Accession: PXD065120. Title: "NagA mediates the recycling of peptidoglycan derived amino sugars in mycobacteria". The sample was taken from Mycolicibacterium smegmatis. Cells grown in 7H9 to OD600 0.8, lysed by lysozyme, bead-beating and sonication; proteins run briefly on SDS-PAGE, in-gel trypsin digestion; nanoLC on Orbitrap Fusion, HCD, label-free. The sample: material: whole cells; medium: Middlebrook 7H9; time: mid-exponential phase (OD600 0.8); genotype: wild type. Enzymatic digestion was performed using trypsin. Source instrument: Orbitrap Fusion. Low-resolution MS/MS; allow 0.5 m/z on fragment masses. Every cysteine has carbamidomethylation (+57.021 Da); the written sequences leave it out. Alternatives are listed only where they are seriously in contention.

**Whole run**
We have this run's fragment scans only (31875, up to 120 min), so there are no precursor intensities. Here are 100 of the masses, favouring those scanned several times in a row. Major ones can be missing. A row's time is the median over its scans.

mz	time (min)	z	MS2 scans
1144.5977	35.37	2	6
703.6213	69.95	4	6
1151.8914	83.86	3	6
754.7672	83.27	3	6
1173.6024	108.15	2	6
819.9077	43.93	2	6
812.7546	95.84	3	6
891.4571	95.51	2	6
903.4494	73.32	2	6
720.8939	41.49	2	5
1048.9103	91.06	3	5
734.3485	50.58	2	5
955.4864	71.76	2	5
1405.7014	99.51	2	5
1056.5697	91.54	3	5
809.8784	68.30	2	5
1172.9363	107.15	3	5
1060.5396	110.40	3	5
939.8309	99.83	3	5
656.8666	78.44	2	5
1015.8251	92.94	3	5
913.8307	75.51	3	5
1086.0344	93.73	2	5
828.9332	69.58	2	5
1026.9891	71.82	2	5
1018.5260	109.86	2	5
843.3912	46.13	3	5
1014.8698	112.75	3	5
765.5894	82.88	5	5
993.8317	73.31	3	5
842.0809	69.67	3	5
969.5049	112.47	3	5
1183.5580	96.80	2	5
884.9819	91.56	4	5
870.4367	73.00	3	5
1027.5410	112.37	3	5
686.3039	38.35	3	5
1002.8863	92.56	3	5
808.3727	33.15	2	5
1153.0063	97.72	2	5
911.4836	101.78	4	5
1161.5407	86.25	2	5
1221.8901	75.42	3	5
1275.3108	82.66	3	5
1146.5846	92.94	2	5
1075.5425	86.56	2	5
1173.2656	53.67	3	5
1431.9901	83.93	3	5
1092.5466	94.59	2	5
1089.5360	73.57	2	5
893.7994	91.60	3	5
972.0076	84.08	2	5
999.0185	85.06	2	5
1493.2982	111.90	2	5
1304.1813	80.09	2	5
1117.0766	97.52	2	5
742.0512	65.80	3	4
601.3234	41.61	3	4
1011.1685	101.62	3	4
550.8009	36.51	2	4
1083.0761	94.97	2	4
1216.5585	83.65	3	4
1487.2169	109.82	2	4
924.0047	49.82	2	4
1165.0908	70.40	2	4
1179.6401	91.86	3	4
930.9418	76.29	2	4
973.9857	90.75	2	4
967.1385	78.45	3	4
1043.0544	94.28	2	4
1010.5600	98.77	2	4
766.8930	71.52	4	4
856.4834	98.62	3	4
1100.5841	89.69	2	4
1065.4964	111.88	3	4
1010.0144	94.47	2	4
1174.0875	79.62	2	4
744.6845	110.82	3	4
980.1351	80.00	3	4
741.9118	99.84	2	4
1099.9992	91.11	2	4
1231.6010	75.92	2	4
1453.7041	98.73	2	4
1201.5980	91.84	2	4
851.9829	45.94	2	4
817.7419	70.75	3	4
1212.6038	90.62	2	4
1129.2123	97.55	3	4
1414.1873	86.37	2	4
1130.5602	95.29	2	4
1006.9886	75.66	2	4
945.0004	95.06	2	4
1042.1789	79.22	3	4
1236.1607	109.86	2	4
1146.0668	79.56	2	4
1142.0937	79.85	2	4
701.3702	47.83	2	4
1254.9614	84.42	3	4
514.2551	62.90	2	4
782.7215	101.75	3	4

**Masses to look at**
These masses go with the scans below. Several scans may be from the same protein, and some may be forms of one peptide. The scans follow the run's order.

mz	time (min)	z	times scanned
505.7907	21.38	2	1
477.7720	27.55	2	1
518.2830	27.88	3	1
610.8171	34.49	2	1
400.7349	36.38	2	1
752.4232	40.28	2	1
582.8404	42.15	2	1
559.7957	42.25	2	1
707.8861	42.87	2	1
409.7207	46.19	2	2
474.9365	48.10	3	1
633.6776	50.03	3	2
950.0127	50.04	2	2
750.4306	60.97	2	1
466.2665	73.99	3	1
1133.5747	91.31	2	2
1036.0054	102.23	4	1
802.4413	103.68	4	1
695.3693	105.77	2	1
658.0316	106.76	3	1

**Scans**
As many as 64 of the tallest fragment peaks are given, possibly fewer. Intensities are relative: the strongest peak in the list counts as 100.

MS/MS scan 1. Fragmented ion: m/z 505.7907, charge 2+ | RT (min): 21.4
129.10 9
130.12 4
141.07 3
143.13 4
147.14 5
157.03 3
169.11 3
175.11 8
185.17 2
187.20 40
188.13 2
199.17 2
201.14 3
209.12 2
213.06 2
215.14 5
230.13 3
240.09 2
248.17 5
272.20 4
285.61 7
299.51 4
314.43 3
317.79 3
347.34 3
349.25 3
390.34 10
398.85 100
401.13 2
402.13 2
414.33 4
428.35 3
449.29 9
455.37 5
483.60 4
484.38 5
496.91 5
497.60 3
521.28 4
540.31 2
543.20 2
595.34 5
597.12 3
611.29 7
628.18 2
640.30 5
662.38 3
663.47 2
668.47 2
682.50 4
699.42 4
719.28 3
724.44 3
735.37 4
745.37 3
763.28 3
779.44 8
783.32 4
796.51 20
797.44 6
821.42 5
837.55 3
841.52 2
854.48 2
Explained peaks: 175.11 y1, 187.20 a2, 215.14 b2, 272.20 y2, 398.85 y7++, 428.35 y3, 699.42 y6, 779.44 y7-NH3, 796.51 y7, 797.44 y7 13C
Top hit: TLPAAERPR
Estimated confidence: high

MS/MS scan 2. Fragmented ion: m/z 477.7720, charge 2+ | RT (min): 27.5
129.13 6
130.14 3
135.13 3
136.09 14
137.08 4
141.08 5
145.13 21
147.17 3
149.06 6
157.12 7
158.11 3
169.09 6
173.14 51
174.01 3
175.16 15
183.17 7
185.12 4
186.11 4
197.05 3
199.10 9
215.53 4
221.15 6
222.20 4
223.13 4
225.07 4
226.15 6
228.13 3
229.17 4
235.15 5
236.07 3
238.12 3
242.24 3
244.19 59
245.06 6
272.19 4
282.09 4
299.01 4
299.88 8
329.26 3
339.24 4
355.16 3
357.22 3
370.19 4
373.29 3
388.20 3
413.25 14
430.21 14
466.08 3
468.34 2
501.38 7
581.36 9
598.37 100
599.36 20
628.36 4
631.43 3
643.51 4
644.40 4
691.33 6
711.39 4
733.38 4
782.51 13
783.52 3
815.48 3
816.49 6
Explained peaks: 145.13 a2, 157.12 y1-H2O, 173.14 b2, 175.16 y1, 226.15 b3-H2O, 229.17 y2-NH3, 244.19 b3, 329.26 a4, 339.24 b4-H2O, 357.22 b4, 413.25 y4-NH3, 430.21 y4, 501.38 y5, 581.36 y6-NH3, 598.37 y6, 599.36 y6 13C, 691.33 b8-H2O, 711.39 y7, 782.51 y8, 783.52 y8 13C
Top hit: TAALPAPSAR
Estimated confidence: high

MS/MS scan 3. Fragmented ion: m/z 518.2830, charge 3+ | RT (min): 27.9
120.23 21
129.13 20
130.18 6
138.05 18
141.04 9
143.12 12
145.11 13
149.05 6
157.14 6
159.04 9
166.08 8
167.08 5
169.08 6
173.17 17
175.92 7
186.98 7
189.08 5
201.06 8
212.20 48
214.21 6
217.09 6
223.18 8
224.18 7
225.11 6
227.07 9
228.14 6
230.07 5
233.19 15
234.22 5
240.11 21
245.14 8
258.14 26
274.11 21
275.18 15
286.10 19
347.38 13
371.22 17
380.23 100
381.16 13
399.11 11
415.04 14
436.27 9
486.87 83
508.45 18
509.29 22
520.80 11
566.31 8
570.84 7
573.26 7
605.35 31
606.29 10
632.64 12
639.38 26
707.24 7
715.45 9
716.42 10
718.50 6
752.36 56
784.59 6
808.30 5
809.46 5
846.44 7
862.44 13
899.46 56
Explained peaks: 143.12 b2, 157.14 y1-H2O, 274.11 y2, 371.22 y3, 508.45 y4, 520.80 y9++, 605.35 y5, 606.29 y5 13C, 707.24 b7, 718.50 y6, 846.44 y7
Top hit: AAEQLGHQLPHPVR
Estimated confidence: fairly high

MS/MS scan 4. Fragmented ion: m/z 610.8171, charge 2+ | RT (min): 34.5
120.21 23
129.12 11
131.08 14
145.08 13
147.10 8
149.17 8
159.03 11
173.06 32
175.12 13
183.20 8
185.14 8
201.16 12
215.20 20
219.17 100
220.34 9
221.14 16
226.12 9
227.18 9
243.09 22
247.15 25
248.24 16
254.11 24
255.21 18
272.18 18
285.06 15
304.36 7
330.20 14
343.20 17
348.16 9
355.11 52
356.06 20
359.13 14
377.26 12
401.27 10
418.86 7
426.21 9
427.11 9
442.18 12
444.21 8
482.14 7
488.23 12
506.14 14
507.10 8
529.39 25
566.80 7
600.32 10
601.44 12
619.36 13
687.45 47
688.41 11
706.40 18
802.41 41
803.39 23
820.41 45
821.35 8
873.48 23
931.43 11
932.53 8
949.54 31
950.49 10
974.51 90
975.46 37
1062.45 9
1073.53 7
Explained peaks: 175.12 y1, 219.17 a2, 247.15 b2, 254.11 y2-H2O, 272.18 y2, 330.20 b3-H2O, 343.20 y3, 348.16 b3, 401.27 b4-H2O, 442.18 y4, 529.39 y5, 600.32 y6, 687.45 y7, 688.41 y7 13C, 802.41 y8, 803.39 y8 13C, 873.48 y9, 931.43 b10-H2O, 932.53 b10-H2O 13C, 949.54 b10, 950.49 b10 13C, 974.51 y10, 975.46 y10 13C, 1073.53 y11
Top hit: FVTADSASVAPR
Estimated confidence: high

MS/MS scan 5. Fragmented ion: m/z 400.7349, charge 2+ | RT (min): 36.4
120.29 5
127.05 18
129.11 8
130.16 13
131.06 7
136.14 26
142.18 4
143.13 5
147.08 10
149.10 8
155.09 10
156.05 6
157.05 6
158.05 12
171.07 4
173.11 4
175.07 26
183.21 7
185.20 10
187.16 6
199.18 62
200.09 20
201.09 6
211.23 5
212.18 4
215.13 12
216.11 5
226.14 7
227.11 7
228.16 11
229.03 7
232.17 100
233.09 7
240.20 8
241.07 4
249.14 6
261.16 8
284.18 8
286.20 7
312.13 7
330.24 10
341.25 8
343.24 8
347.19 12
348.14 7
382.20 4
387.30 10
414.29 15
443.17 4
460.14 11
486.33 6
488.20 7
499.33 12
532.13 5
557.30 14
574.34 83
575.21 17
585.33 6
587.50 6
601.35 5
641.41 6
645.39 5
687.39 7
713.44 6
Explained peaks: 158.05 y1-NH3, 175.07 y1, 199.18 a2, 215.13 y2-NH3, 227.11 b2, 232.17 y2, 330.24 y3-NH3, 341.25 b3, 347.19 y3, 460.14 y4, 557.30 y5-NH3, 574.34 y5, 575.21 y5 13C, 687.39 y6
Top hit: LINLDGR
Estimated confidence: high

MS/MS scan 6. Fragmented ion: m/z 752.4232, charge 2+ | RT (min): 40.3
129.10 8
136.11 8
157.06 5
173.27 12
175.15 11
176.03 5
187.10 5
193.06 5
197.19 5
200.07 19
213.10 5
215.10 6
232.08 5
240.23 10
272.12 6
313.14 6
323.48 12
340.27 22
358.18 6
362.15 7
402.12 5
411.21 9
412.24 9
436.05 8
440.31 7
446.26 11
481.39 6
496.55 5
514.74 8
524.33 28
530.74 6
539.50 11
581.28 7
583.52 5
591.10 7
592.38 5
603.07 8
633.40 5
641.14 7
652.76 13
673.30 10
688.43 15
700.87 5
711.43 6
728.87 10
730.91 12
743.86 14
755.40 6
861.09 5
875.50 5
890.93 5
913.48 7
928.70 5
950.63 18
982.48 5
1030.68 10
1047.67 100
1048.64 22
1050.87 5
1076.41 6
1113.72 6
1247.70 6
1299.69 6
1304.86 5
Explained peaks: 175.15 y1, 200.07 b2, 215.10 y2-NH3, 232.08 y2, 240.23 b3-NH3, 340.27 b4-H2O, 358.18 b4, 524.33 y10++, 539.50 y5, 652.76 y13++ or y6, 950.63 y9, 1030.68 y10-NH3, 1047.67 y10, 1048.64 y10 13C, 1247.70 y12, 1304.86 y13
Top hit: AQGTVPGIQIVHAGR
Estimated confidence: high

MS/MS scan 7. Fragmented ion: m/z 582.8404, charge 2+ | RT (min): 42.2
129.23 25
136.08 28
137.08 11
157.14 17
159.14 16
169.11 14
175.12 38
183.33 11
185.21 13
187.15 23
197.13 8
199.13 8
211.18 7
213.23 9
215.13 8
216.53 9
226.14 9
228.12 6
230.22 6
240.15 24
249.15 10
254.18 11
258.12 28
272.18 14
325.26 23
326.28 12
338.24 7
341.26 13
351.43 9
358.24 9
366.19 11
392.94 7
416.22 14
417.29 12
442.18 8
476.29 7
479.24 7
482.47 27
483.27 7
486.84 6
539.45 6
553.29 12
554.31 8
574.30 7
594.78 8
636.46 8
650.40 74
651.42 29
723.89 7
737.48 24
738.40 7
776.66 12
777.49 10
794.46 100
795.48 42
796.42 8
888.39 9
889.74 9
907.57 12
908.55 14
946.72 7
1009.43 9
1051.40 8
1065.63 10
Explained peaks: 129.23 a2, 157.14 b2, 175.12 y1, 230.22 a3, 240.15 b3-H2O, 254.18 y2-H2O, 258.12 b3, 272.18 y2, 553.29 y5, 650.40 y6, 651.42 y6 13C, 737.48 y7, 738.40 y7 13C, 794.46 y8, 795.48 y8 13C, 907.57 y9, 1065.63 y11
Top hit: VGTIGSPAPLPR
Estimated confidence: high

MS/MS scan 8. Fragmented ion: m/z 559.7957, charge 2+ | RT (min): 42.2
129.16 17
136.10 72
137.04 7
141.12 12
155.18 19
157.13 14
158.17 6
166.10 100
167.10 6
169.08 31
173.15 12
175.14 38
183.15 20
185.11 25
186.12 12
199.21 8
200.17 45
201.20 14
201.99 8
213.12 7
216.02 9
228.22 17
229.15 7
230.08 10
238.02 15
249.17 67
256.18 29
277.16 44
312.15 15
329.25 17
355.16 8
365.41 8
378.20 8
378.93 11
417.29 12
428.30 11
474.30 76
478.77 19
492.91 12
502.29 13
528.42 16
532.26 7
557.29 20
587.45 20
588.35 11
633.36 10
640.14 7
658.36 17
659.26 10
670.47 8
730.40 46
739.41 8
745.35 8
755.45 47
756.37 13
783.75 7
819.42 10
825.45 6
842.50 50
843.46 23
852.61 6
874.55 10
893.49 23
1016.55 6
Explained peaks: 157.13 y1-H2O, 175.14 y1, 249.17 a2, 277.16 b2, 378.20 y7++, 474.30 y4, 532.26 b5, 587.45 y5, 658.36 y6, 659.26 y6 13C, 755.45 y7, 756.37 y7 13C, 825.45 y8-NH3, 842.50 y8, 843.46 y8 13C
Top hit: YLSPAIPSDR
Estimated confidence: high

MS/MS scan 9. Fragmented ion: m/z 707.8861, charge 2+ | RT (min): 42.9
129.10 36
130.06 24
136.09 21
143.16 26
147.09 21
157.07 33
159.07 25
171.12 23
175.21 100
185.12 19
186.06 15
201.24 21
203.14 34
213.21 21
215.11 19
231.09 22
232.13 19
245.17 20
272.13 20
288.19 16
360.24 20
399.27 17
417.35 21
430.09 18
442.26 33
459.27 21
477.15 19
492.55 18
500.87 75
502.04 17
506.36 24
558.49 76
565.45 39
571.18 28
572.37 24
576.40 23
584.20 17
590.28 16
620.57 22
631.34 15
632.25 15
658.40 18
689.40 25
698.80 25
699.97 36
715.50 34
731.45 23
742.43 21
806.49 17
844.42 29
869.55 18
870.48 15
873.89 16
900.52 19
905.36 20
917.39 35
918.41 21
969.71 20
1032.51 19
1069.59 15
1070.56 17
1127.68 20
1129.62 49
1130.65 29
Explained peaks: 143.16 a2, 157.07 y1-H2O, 171.12 b2, 175.21 y1, 272.13 a3, 288.19 y2, 500.87 y8++, 558.49 y9++, 571.18 b5, 698.80 p-H2O++, 715.50 y6, 844.42 y7, 900.52 b8, 1127.68 b10
Top hit: GLEDRESLQVLR
Estimated confidence: high

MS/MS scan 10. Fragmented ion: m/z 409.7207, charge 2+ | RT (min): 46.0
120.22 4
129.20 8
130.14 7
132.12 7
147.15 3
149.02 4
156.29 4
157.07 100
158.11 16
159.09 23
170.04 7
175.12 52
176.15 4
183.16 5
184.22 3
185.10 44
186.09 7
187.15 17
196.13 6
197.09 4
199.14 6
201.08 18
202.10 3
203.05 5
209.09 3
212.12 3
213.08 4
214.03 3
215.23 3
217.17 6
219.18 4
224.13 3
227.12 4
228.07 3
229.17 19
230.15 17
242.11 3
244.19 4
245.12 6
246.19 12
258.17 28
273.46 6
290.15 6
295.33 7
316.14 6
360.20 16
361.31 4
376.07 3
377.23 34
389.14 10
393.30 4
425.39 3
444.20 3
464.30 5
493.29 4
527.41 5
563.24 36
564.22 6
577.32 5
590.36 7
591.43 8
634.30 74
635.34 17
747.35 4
Explained peaks: 157.07 a2 or y1-H2O, 159.09 imm(W), 175.12 y1, 185.10 b2, 229.17 y2-NH3, 246.19 y2, 360.20 y3-NH3, 361.31 y3-NH3 13C, 377.23 y3, 563.24 y4, 564.22 y4 13C, 634.30 y5, 635.34 y5 13C, 747.35 y6
Top hit: ALAWMAR
Estimated confidence: high

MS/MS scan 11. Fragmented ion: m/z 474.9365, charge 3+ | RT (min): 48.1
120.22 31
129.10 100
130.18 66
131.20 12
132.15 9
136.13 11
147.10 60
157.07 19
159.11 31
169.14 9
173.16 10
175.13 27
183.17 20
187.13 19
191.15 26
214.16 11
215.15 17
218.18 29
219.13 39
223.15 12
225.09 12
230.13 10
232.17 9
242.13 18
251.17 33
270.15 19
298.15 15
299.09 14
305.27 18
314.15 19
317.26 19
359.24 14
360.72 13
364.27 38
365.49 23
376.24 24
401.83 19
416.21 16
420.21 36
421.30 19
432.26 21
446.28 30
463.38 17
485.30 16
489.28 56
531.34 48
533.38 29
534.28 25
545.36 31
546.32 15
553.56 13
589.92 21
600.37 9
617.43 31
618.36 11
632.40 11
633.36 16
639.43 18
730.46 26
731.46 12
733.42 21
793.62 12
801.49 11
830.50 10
Explained peaks: 129.10 y1-H2O, 147.10 y1, 159.11 y3++, 218.18 y2, 223.15 a2, 232.17 b4++, 251.17 b2, 317.26 y3, 364.27 b3, 401.83 y8++, 432.26 y4, 463.38 b4, 531.34 y5
Top hit: IHLVTGDGVVDVAK
Estimated confidence: high

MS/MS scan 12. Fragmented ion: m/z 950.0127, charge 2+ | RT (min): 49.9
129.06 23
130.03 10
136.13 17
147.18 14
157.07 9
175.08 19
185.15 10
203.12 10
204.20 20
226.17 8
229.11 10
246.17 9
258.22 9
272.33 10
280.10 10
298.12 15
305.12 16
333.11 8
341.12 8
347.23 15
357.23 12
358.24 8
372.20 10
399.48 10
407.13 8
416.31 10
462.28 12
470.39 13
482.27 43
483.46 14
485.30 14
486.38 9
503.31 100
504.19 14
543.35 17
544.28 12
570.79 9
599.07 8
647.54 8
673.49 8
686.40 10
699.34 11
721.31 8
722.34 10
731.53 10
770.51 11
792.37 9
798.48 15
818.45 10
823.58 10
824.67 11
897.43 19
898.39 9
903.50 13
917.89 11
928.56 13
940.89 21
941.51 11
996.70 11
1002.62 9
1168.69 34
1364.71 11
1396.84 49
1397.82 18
Explained peaks: 129.06 y1-H2O, 147.18 y1, 204.20 y2, 305.12 y3, 341.12 b3, 470.39 b4, 485.30 y5-H2O, 503.31 y5, 504.19 y5 13C, 699.34 b7, 731.53 y7, 770.51 a8, 798.48 b8, 897.43 b9, 898.39 b9 13C, 903.50 y9, 996.70 b10, 1002.62 y10, 1168.69 b12, 1396.84 b14, 1397.82 b14 13C
Top hit: LRAEGATVVVGDIDPTTGK
Estimated confidence: high

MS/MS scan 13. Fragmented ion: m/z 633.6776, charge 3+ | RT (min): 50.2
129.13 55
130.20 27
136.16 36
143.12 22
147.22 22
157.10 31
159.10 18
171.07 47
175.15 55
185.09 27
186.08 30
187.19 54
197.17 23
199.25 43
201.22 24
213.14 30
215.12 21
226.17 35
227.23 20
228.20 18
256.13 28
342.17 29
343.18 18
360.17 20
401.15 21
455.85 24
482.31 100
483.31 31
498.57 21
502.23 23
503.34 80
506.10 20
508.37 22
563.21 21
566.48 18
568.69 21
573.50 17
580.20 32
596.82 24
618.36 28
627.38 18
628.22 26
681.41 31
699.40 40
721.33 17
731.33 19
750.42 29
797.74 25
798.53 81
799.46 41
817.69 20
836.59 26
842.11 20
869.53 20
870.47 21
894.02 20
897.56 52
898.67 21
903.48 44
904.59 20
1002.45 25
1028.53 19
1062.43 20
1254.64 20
The same neutral mass as scan 12, in a different charge state and at about the same time. The peaks in common include scan 12's b7, b8, b9, y1, y5, y7, y9 and y10.
Explained peaks: 129.13 y1-H2O, 147.22 y1, 171.07 b3++, 186.08 y2-H2O, 187.19 y2-NH3, 502.23 y10++, 503.34 y5, 618.36 y6, 681.41 b7-H2O, 699.40 b7, 731.33 y7, 798.53 b8, 799.46 b8 13C, 897.56 b9, 898.67 b9 13C, 903.48 y9, 904.59 y9 13C, 1002.45 y10
Top hit: LRAEGATVVVGDIDPTTGK
Estimated confidence: high

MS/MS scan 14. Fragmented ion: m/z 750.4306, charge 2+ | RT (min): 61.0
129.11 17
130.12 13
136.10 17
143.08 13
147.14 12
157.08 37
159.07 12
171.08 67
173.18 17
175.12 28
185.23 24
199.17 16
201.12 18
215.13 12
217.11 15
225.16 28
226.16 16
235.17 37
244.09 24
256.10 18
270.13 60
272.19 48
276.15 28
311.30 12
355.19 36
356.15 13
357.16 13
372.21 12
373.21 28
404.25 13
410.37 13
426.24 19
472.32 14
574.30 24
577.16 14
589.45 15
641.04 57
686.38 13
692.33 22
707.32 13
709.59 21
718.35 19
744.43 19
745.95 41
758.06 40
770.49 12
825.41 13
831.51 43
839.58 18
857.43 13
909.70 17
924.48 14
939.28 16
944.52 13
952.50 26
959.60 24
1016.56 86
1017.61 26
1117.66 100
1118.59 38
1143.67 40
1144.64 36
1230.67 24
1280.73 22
Explained peaks: 143.08 a2, 157.08 y1-H2O, 171.08 b2, 175.12 y1, 215.13 y2-NH3, 270.13 b3, 404.25 y4, 574.30 y6, 744.43 y8, 831.51 y9, 959.60 y11, 1016.56 y12, 1017.61 y12 13C, 1117.66 y13, 1118.59 y13 13C, 1230.67 y14
Top hit: VAVITGGASGIGLATGR
Estimated confidence: high

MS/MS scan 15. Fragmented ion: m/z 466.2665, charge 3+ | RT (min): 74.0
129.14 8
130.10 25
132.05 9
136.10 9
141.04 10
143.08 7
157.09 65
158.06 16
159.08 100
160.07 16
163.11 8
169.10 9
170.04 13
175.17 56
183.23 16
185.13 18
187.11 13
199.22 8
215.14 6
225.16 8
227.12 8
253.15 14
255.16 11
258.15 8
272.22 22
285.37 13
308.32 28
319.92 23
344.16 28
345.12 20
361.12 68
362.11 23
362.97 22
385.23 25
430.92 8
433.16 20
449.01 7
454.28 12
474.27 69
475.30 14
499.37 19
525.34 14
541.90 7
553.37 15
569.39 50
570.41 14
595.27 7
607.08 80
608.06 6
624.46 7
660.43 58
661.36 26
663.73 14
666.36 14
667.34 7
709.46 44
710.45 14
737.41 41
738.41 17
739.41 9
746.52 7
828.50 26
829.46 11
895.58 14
Explained peaks: 157.09 y1-H2O or a2, 159.08 imm(W), 175.17 y1, 185.13 b2, 285.37 b5++, 344.16 y2-NH3, 361.12 y2, 362.11 y2 13C, 454.28 b4, 474.27 y3, 475.30 y3 13C, 569.39 b5, 570.41 b5 13C, 607.08 y9++, 660.43 y4, 661.36 y4 13C, 663.73 y10++, 666.36 b6, 667.34 b6 13C, 737.41 b7, 738.41 b7 13C, 828.50 y6, 829.46 y6 13C
Top hit: ALLRDPAWIWR
Estimated confidence: high

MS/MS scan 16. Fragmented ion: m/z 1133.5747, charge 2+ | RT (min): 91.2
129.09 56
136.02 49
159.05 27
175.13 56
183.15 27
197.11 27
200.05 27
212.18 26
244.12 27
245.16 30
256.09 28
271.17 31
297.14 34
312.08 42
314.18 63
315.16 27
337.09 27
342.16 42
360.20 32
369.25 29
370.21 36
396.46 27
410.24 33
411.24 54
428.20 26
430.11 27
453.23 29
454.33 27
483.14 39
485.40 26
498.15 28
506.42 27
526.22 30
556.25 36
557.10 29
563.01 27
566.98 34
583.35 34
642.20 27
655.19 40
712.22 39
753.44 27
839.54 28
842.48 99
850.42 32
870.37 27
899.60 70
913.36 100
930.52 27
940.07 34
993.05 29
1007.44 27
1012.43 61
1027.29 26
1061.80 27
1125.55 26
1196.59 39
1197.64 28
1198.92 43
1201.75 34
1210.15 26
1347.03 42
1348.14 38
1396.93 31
Explained peaks: 159.05 b2, 175.13 y1, 245.16 a3, 256.09 b3-NH3, 342.16 b4-H2O, 360.20 b4, 498.15 b6-H2O, 842.48 y8 or a10, 870.37 b10, 913.36 y9, 1012.43 y10, 1125.55 y11, 1196.59 y12, 1197.64 y12 13C
Top hit: ASNSVGLGALAEALVAGEGHTEGR
Estimated confidence: fairly high

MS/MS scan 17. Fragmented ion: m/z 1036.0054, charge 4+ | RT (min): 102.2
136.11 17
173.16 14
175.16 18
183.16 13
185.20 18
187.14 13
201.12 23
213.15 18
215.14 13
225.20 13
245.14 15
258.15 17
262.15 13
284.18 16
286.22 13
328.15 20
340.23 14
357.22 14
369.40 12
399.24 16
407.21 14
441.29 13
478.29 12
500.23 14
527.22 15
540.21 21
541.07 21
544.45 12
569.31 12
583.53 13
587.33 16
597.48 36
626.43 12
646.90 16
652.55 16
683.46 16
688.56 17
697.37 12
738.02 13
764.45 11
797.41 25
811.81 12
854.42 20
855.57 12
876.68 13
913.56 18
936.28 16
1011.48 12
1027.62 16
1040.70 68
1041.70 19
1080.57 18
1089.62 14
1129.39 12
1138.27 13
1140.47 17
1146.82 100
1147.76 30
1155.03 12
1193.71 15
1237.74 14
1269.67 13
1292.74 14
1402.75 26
Explained peaks: 175.16 y1, 225.20 b2, 245.14 y2-NH3, 262.15 y2, 399.24 y3, 500.23 b5, 527.22 y4, 569.31 b6-H2O, 587.33 b6, 597.48 b12++, 626.43 y5, 646.90 b13++, 697.37 b14++, 797.41 b8, 854.42 b9, 855.57 b9 13C, 913.56 y8, 1027.62 y9, 1040.70 y19++, 1080.57 b11, 1140.47 y10, 1146.82 y21++, 1193.71 b12, 1269.67 y11, 1292.74 b13
Top hit: SHAGFSPIGPELVTVDELPDPDDLELGAEINGETVQHSR
Estimated confidence: high

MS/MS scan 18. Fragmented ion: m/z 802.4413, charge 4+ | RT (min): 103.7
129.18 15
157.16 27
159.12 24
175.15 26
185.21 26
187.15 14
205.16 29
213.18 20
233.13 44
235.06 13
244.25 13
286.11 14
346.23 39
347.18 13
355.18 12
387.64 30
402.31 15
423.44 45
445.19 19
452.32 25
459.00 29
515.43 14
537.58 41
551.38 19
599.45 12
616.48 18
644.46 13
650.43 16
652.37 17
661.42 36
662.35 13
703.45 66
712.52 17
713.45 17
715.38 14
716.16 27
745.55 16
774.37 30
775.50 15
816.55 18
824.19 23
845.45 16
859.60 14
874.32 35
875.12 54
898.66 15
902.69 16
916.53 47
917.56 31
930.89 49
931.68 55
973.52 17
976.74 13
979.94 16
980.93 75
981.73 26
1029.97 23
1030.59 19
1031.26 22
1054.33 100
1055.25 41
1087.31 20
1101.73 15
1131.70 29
Explained peaks: 157.16 y1-H2O, 175.15 y1, 235.06 b2, 244.25 y2-H2O, 423.44 b9++, 459.00 b10++, 515.43 b11++, 599.45 b13++, 652.37 y6, 661.42 b7, 662.35 b7 13C, 703.45 y21+++, 774.37 b8, 775.50 b8 13C, 845.45 b9, 902.69 y8, 916.53 b10, 917.56 b10 13C, 973.52 y9, 1054.33 y21++, 1131.70 y11
Top hit: HPGNIAALAAIAPPSVAVVLNVGTAHLGEFGSR
Estimated confidence: high

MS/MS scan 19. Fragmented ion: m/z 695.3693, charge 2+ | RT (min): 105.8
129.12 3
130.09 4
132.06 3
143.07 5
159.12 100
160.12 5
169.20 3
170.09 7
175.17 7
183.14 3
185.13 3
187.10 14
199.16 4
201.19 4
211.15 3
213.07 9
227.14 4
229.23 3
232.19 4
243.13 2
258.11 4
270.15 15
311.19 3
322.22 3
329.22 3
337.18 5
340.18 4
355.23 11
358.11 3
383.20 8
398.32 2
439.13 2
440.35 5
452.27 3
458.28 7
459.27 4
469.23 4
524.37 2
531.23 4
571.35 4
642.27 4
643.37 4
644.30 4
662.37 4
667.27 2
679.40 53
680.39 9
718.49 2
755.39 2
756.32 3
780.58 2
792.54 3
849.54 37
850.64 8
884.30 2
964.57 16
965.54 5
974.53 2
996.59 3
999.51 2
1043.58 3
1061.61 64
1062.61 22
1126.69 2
Explained peaks: 143.07 b2, 159.12 imm(W), 175.17 y1, 311.19 b3-H2O, 322.22 y2, 329.22 b3, 398.32 a4, 452.27 y3-NH3, 469.23 y3, 662.37 y5-NH3, 679.40 y5, 680.39 y5 13C, 792.54 y6, 849.54 y7, 850.64 y7 13C, 964.57 y8, 965.54 y8 13C, 1043.58 y9-H2O, 1061.61 y9, 1062.61 y9 13C
Top hit: AAWPDGLPLFFR
Estimated confidence: high

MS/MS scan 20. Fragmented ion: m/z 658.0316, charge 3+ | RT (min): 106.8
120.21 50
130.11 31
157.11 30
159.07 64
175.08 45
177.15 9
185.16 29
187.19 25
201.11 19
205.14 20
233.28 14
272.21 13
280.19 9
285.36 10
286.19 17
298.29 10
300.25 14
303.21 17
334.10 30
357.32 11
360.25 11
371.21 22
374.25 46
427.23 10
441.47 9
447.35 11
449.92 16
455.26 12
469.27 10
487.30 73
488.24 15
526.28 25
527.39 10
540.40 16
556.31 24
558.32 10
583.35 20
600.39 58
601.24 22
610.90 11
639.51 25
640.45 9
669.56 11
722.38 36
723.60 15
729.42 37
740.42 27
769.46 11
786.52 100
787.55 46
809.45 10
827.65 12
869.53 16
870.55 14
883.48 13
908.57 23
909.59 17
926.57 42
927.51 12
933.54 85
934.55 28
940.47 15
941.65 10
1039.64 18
Explained peaks: 120.21 imm(F), 157.11 y1-H2O, 159.07 imm(W), 175.08 y1, 286.19 y2-NH3, 303.21 y2, 374.25 y3, 427.23 a4, 455.26 b4, 469.27 y4-H2O, 487.30 y4, 488.24 y4 13C, 526.28 b5, 527.39 b5 13C, 583.35 y5-NH3, 600.39 y5, 601.24 y5 13C, 639.51 b6, 640.45 b6 13C, 722.38 b7-H2O, 729.42 y6, 740.42 b7, 769.46 y7-NH3, 786.52 y7, 787.55 y7 13C, 926.57 b8, 927.51 b8 13C, 933.54 y8, 934.55 y8 13C, 1039.64 b9
Top hit: VFAHALTWLFGELIAQR
Estimated confidence: high

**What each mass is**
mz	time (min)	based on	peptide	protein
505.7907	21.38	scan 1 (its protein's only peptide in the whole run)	TLPAAERPR	Acyl-CoA ligase FadD31 (I7FR23) (rests on one peptide)
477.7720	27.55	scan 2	TAALPAPSAR	HpcE protein (A0QTY3)
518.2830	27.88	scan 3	AAEQLGHQLPHPVR	NADH/flavin oxidoreductase (I7FN55)
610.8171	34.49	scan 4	FVTADSASVAPR	HpcE protein (A0QTY3)
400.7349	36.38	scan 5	LINLDGR	HpcE protein (A0QTY3)
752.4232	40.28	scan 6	AQGTVPGIQIVHAGR	NADH/flavin oxidoreductase (I7FN55)
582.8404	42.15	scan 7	VGTIGSPAPLPR	HpcE protein (A0QTY3)
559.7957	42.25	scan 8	YLSPAIPSDR	nitric oxide dioxygenase (I7FWV3)
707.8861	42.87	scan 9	GLEDRESLQVLR	nitric oxide dioxygenase (I7FWV3)
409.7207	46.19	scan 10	ALAWMAR	murF
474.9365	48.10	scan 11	IHLVTGDGVVDVAK	HpcE protein (A0QTY3)
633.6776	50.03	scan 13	LRAEGATVVVGDIDPTTGK	Short chain dehydrogenase (A0QVJ7)
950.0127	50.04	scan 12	LRAEGATVVVGDIDPTTGK	Short chain dehydrogenase (A0QVJ7)
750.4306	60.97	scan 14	VAVITGGASGIGLATGR	Short chain dehydrogenase (A0QVJ7)
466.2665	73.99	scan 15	ALLRDPAWIWR	NADH/flavin oxidoreductase (I7FN55)
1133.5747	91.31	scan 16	ASNSVGLGALAEALVAGEGHTEGR	murF
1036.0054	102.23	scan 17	SHAGFSPIGPELVTVDELPDPDDLELGAEINGETVQHSR	HpcE protein (A0QTY3)
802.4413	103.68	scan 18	HPGNIAALAAIAPPSVAVVLNVGTAHLGEFGSR	murF
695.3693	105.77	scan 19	AAWPDGLPLFFR	NADH/flavin oxidoreductase (I7FN55)
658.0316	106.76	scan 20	VFAHALTWLFGELIAQR	nitric oxide dioxygenase (I7FWV3)

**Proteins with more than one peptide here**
- Scans 2, 4, 5, 7, 11 and 17: 6 peptides of HpcE protein (MSMEG_2007, A0QTY3). These scans cover residues 3-23, 49-70, 172-210 and 275-286 of its 287 residues.
- Scans 3, 6, 15 and 19: 4 peptides of NADH/flavin oxidoreductase (MSMEI_6314, I7FN55). These scans cover residues 96-110, 220-231 and 333-357 of its 363 residues.
- Scans 8, 9 and 20: 3 peptides of nitric oxide dioxygenase (MSMEI_0702, I7FWV3). These scans cover residues 2-13, 54-70 and 192-201 of its 389 residues.
- Scans 10, 16 and 18: 3 peptides of UDP-N-acetylmuramoyl-tripeptide--D-alanyl-D-alanine ligase (murF, I7FPE5). These scans cover residues 192-224, 377-383 and 482-505 of its 509 residues.
- Scans 12, 13 and 14: 2 peptides of Short chain dehydrogenase (MSMEG_2598, A0QVJ7). These scans cover residues 11-27 and 29-47 of its 257 residues.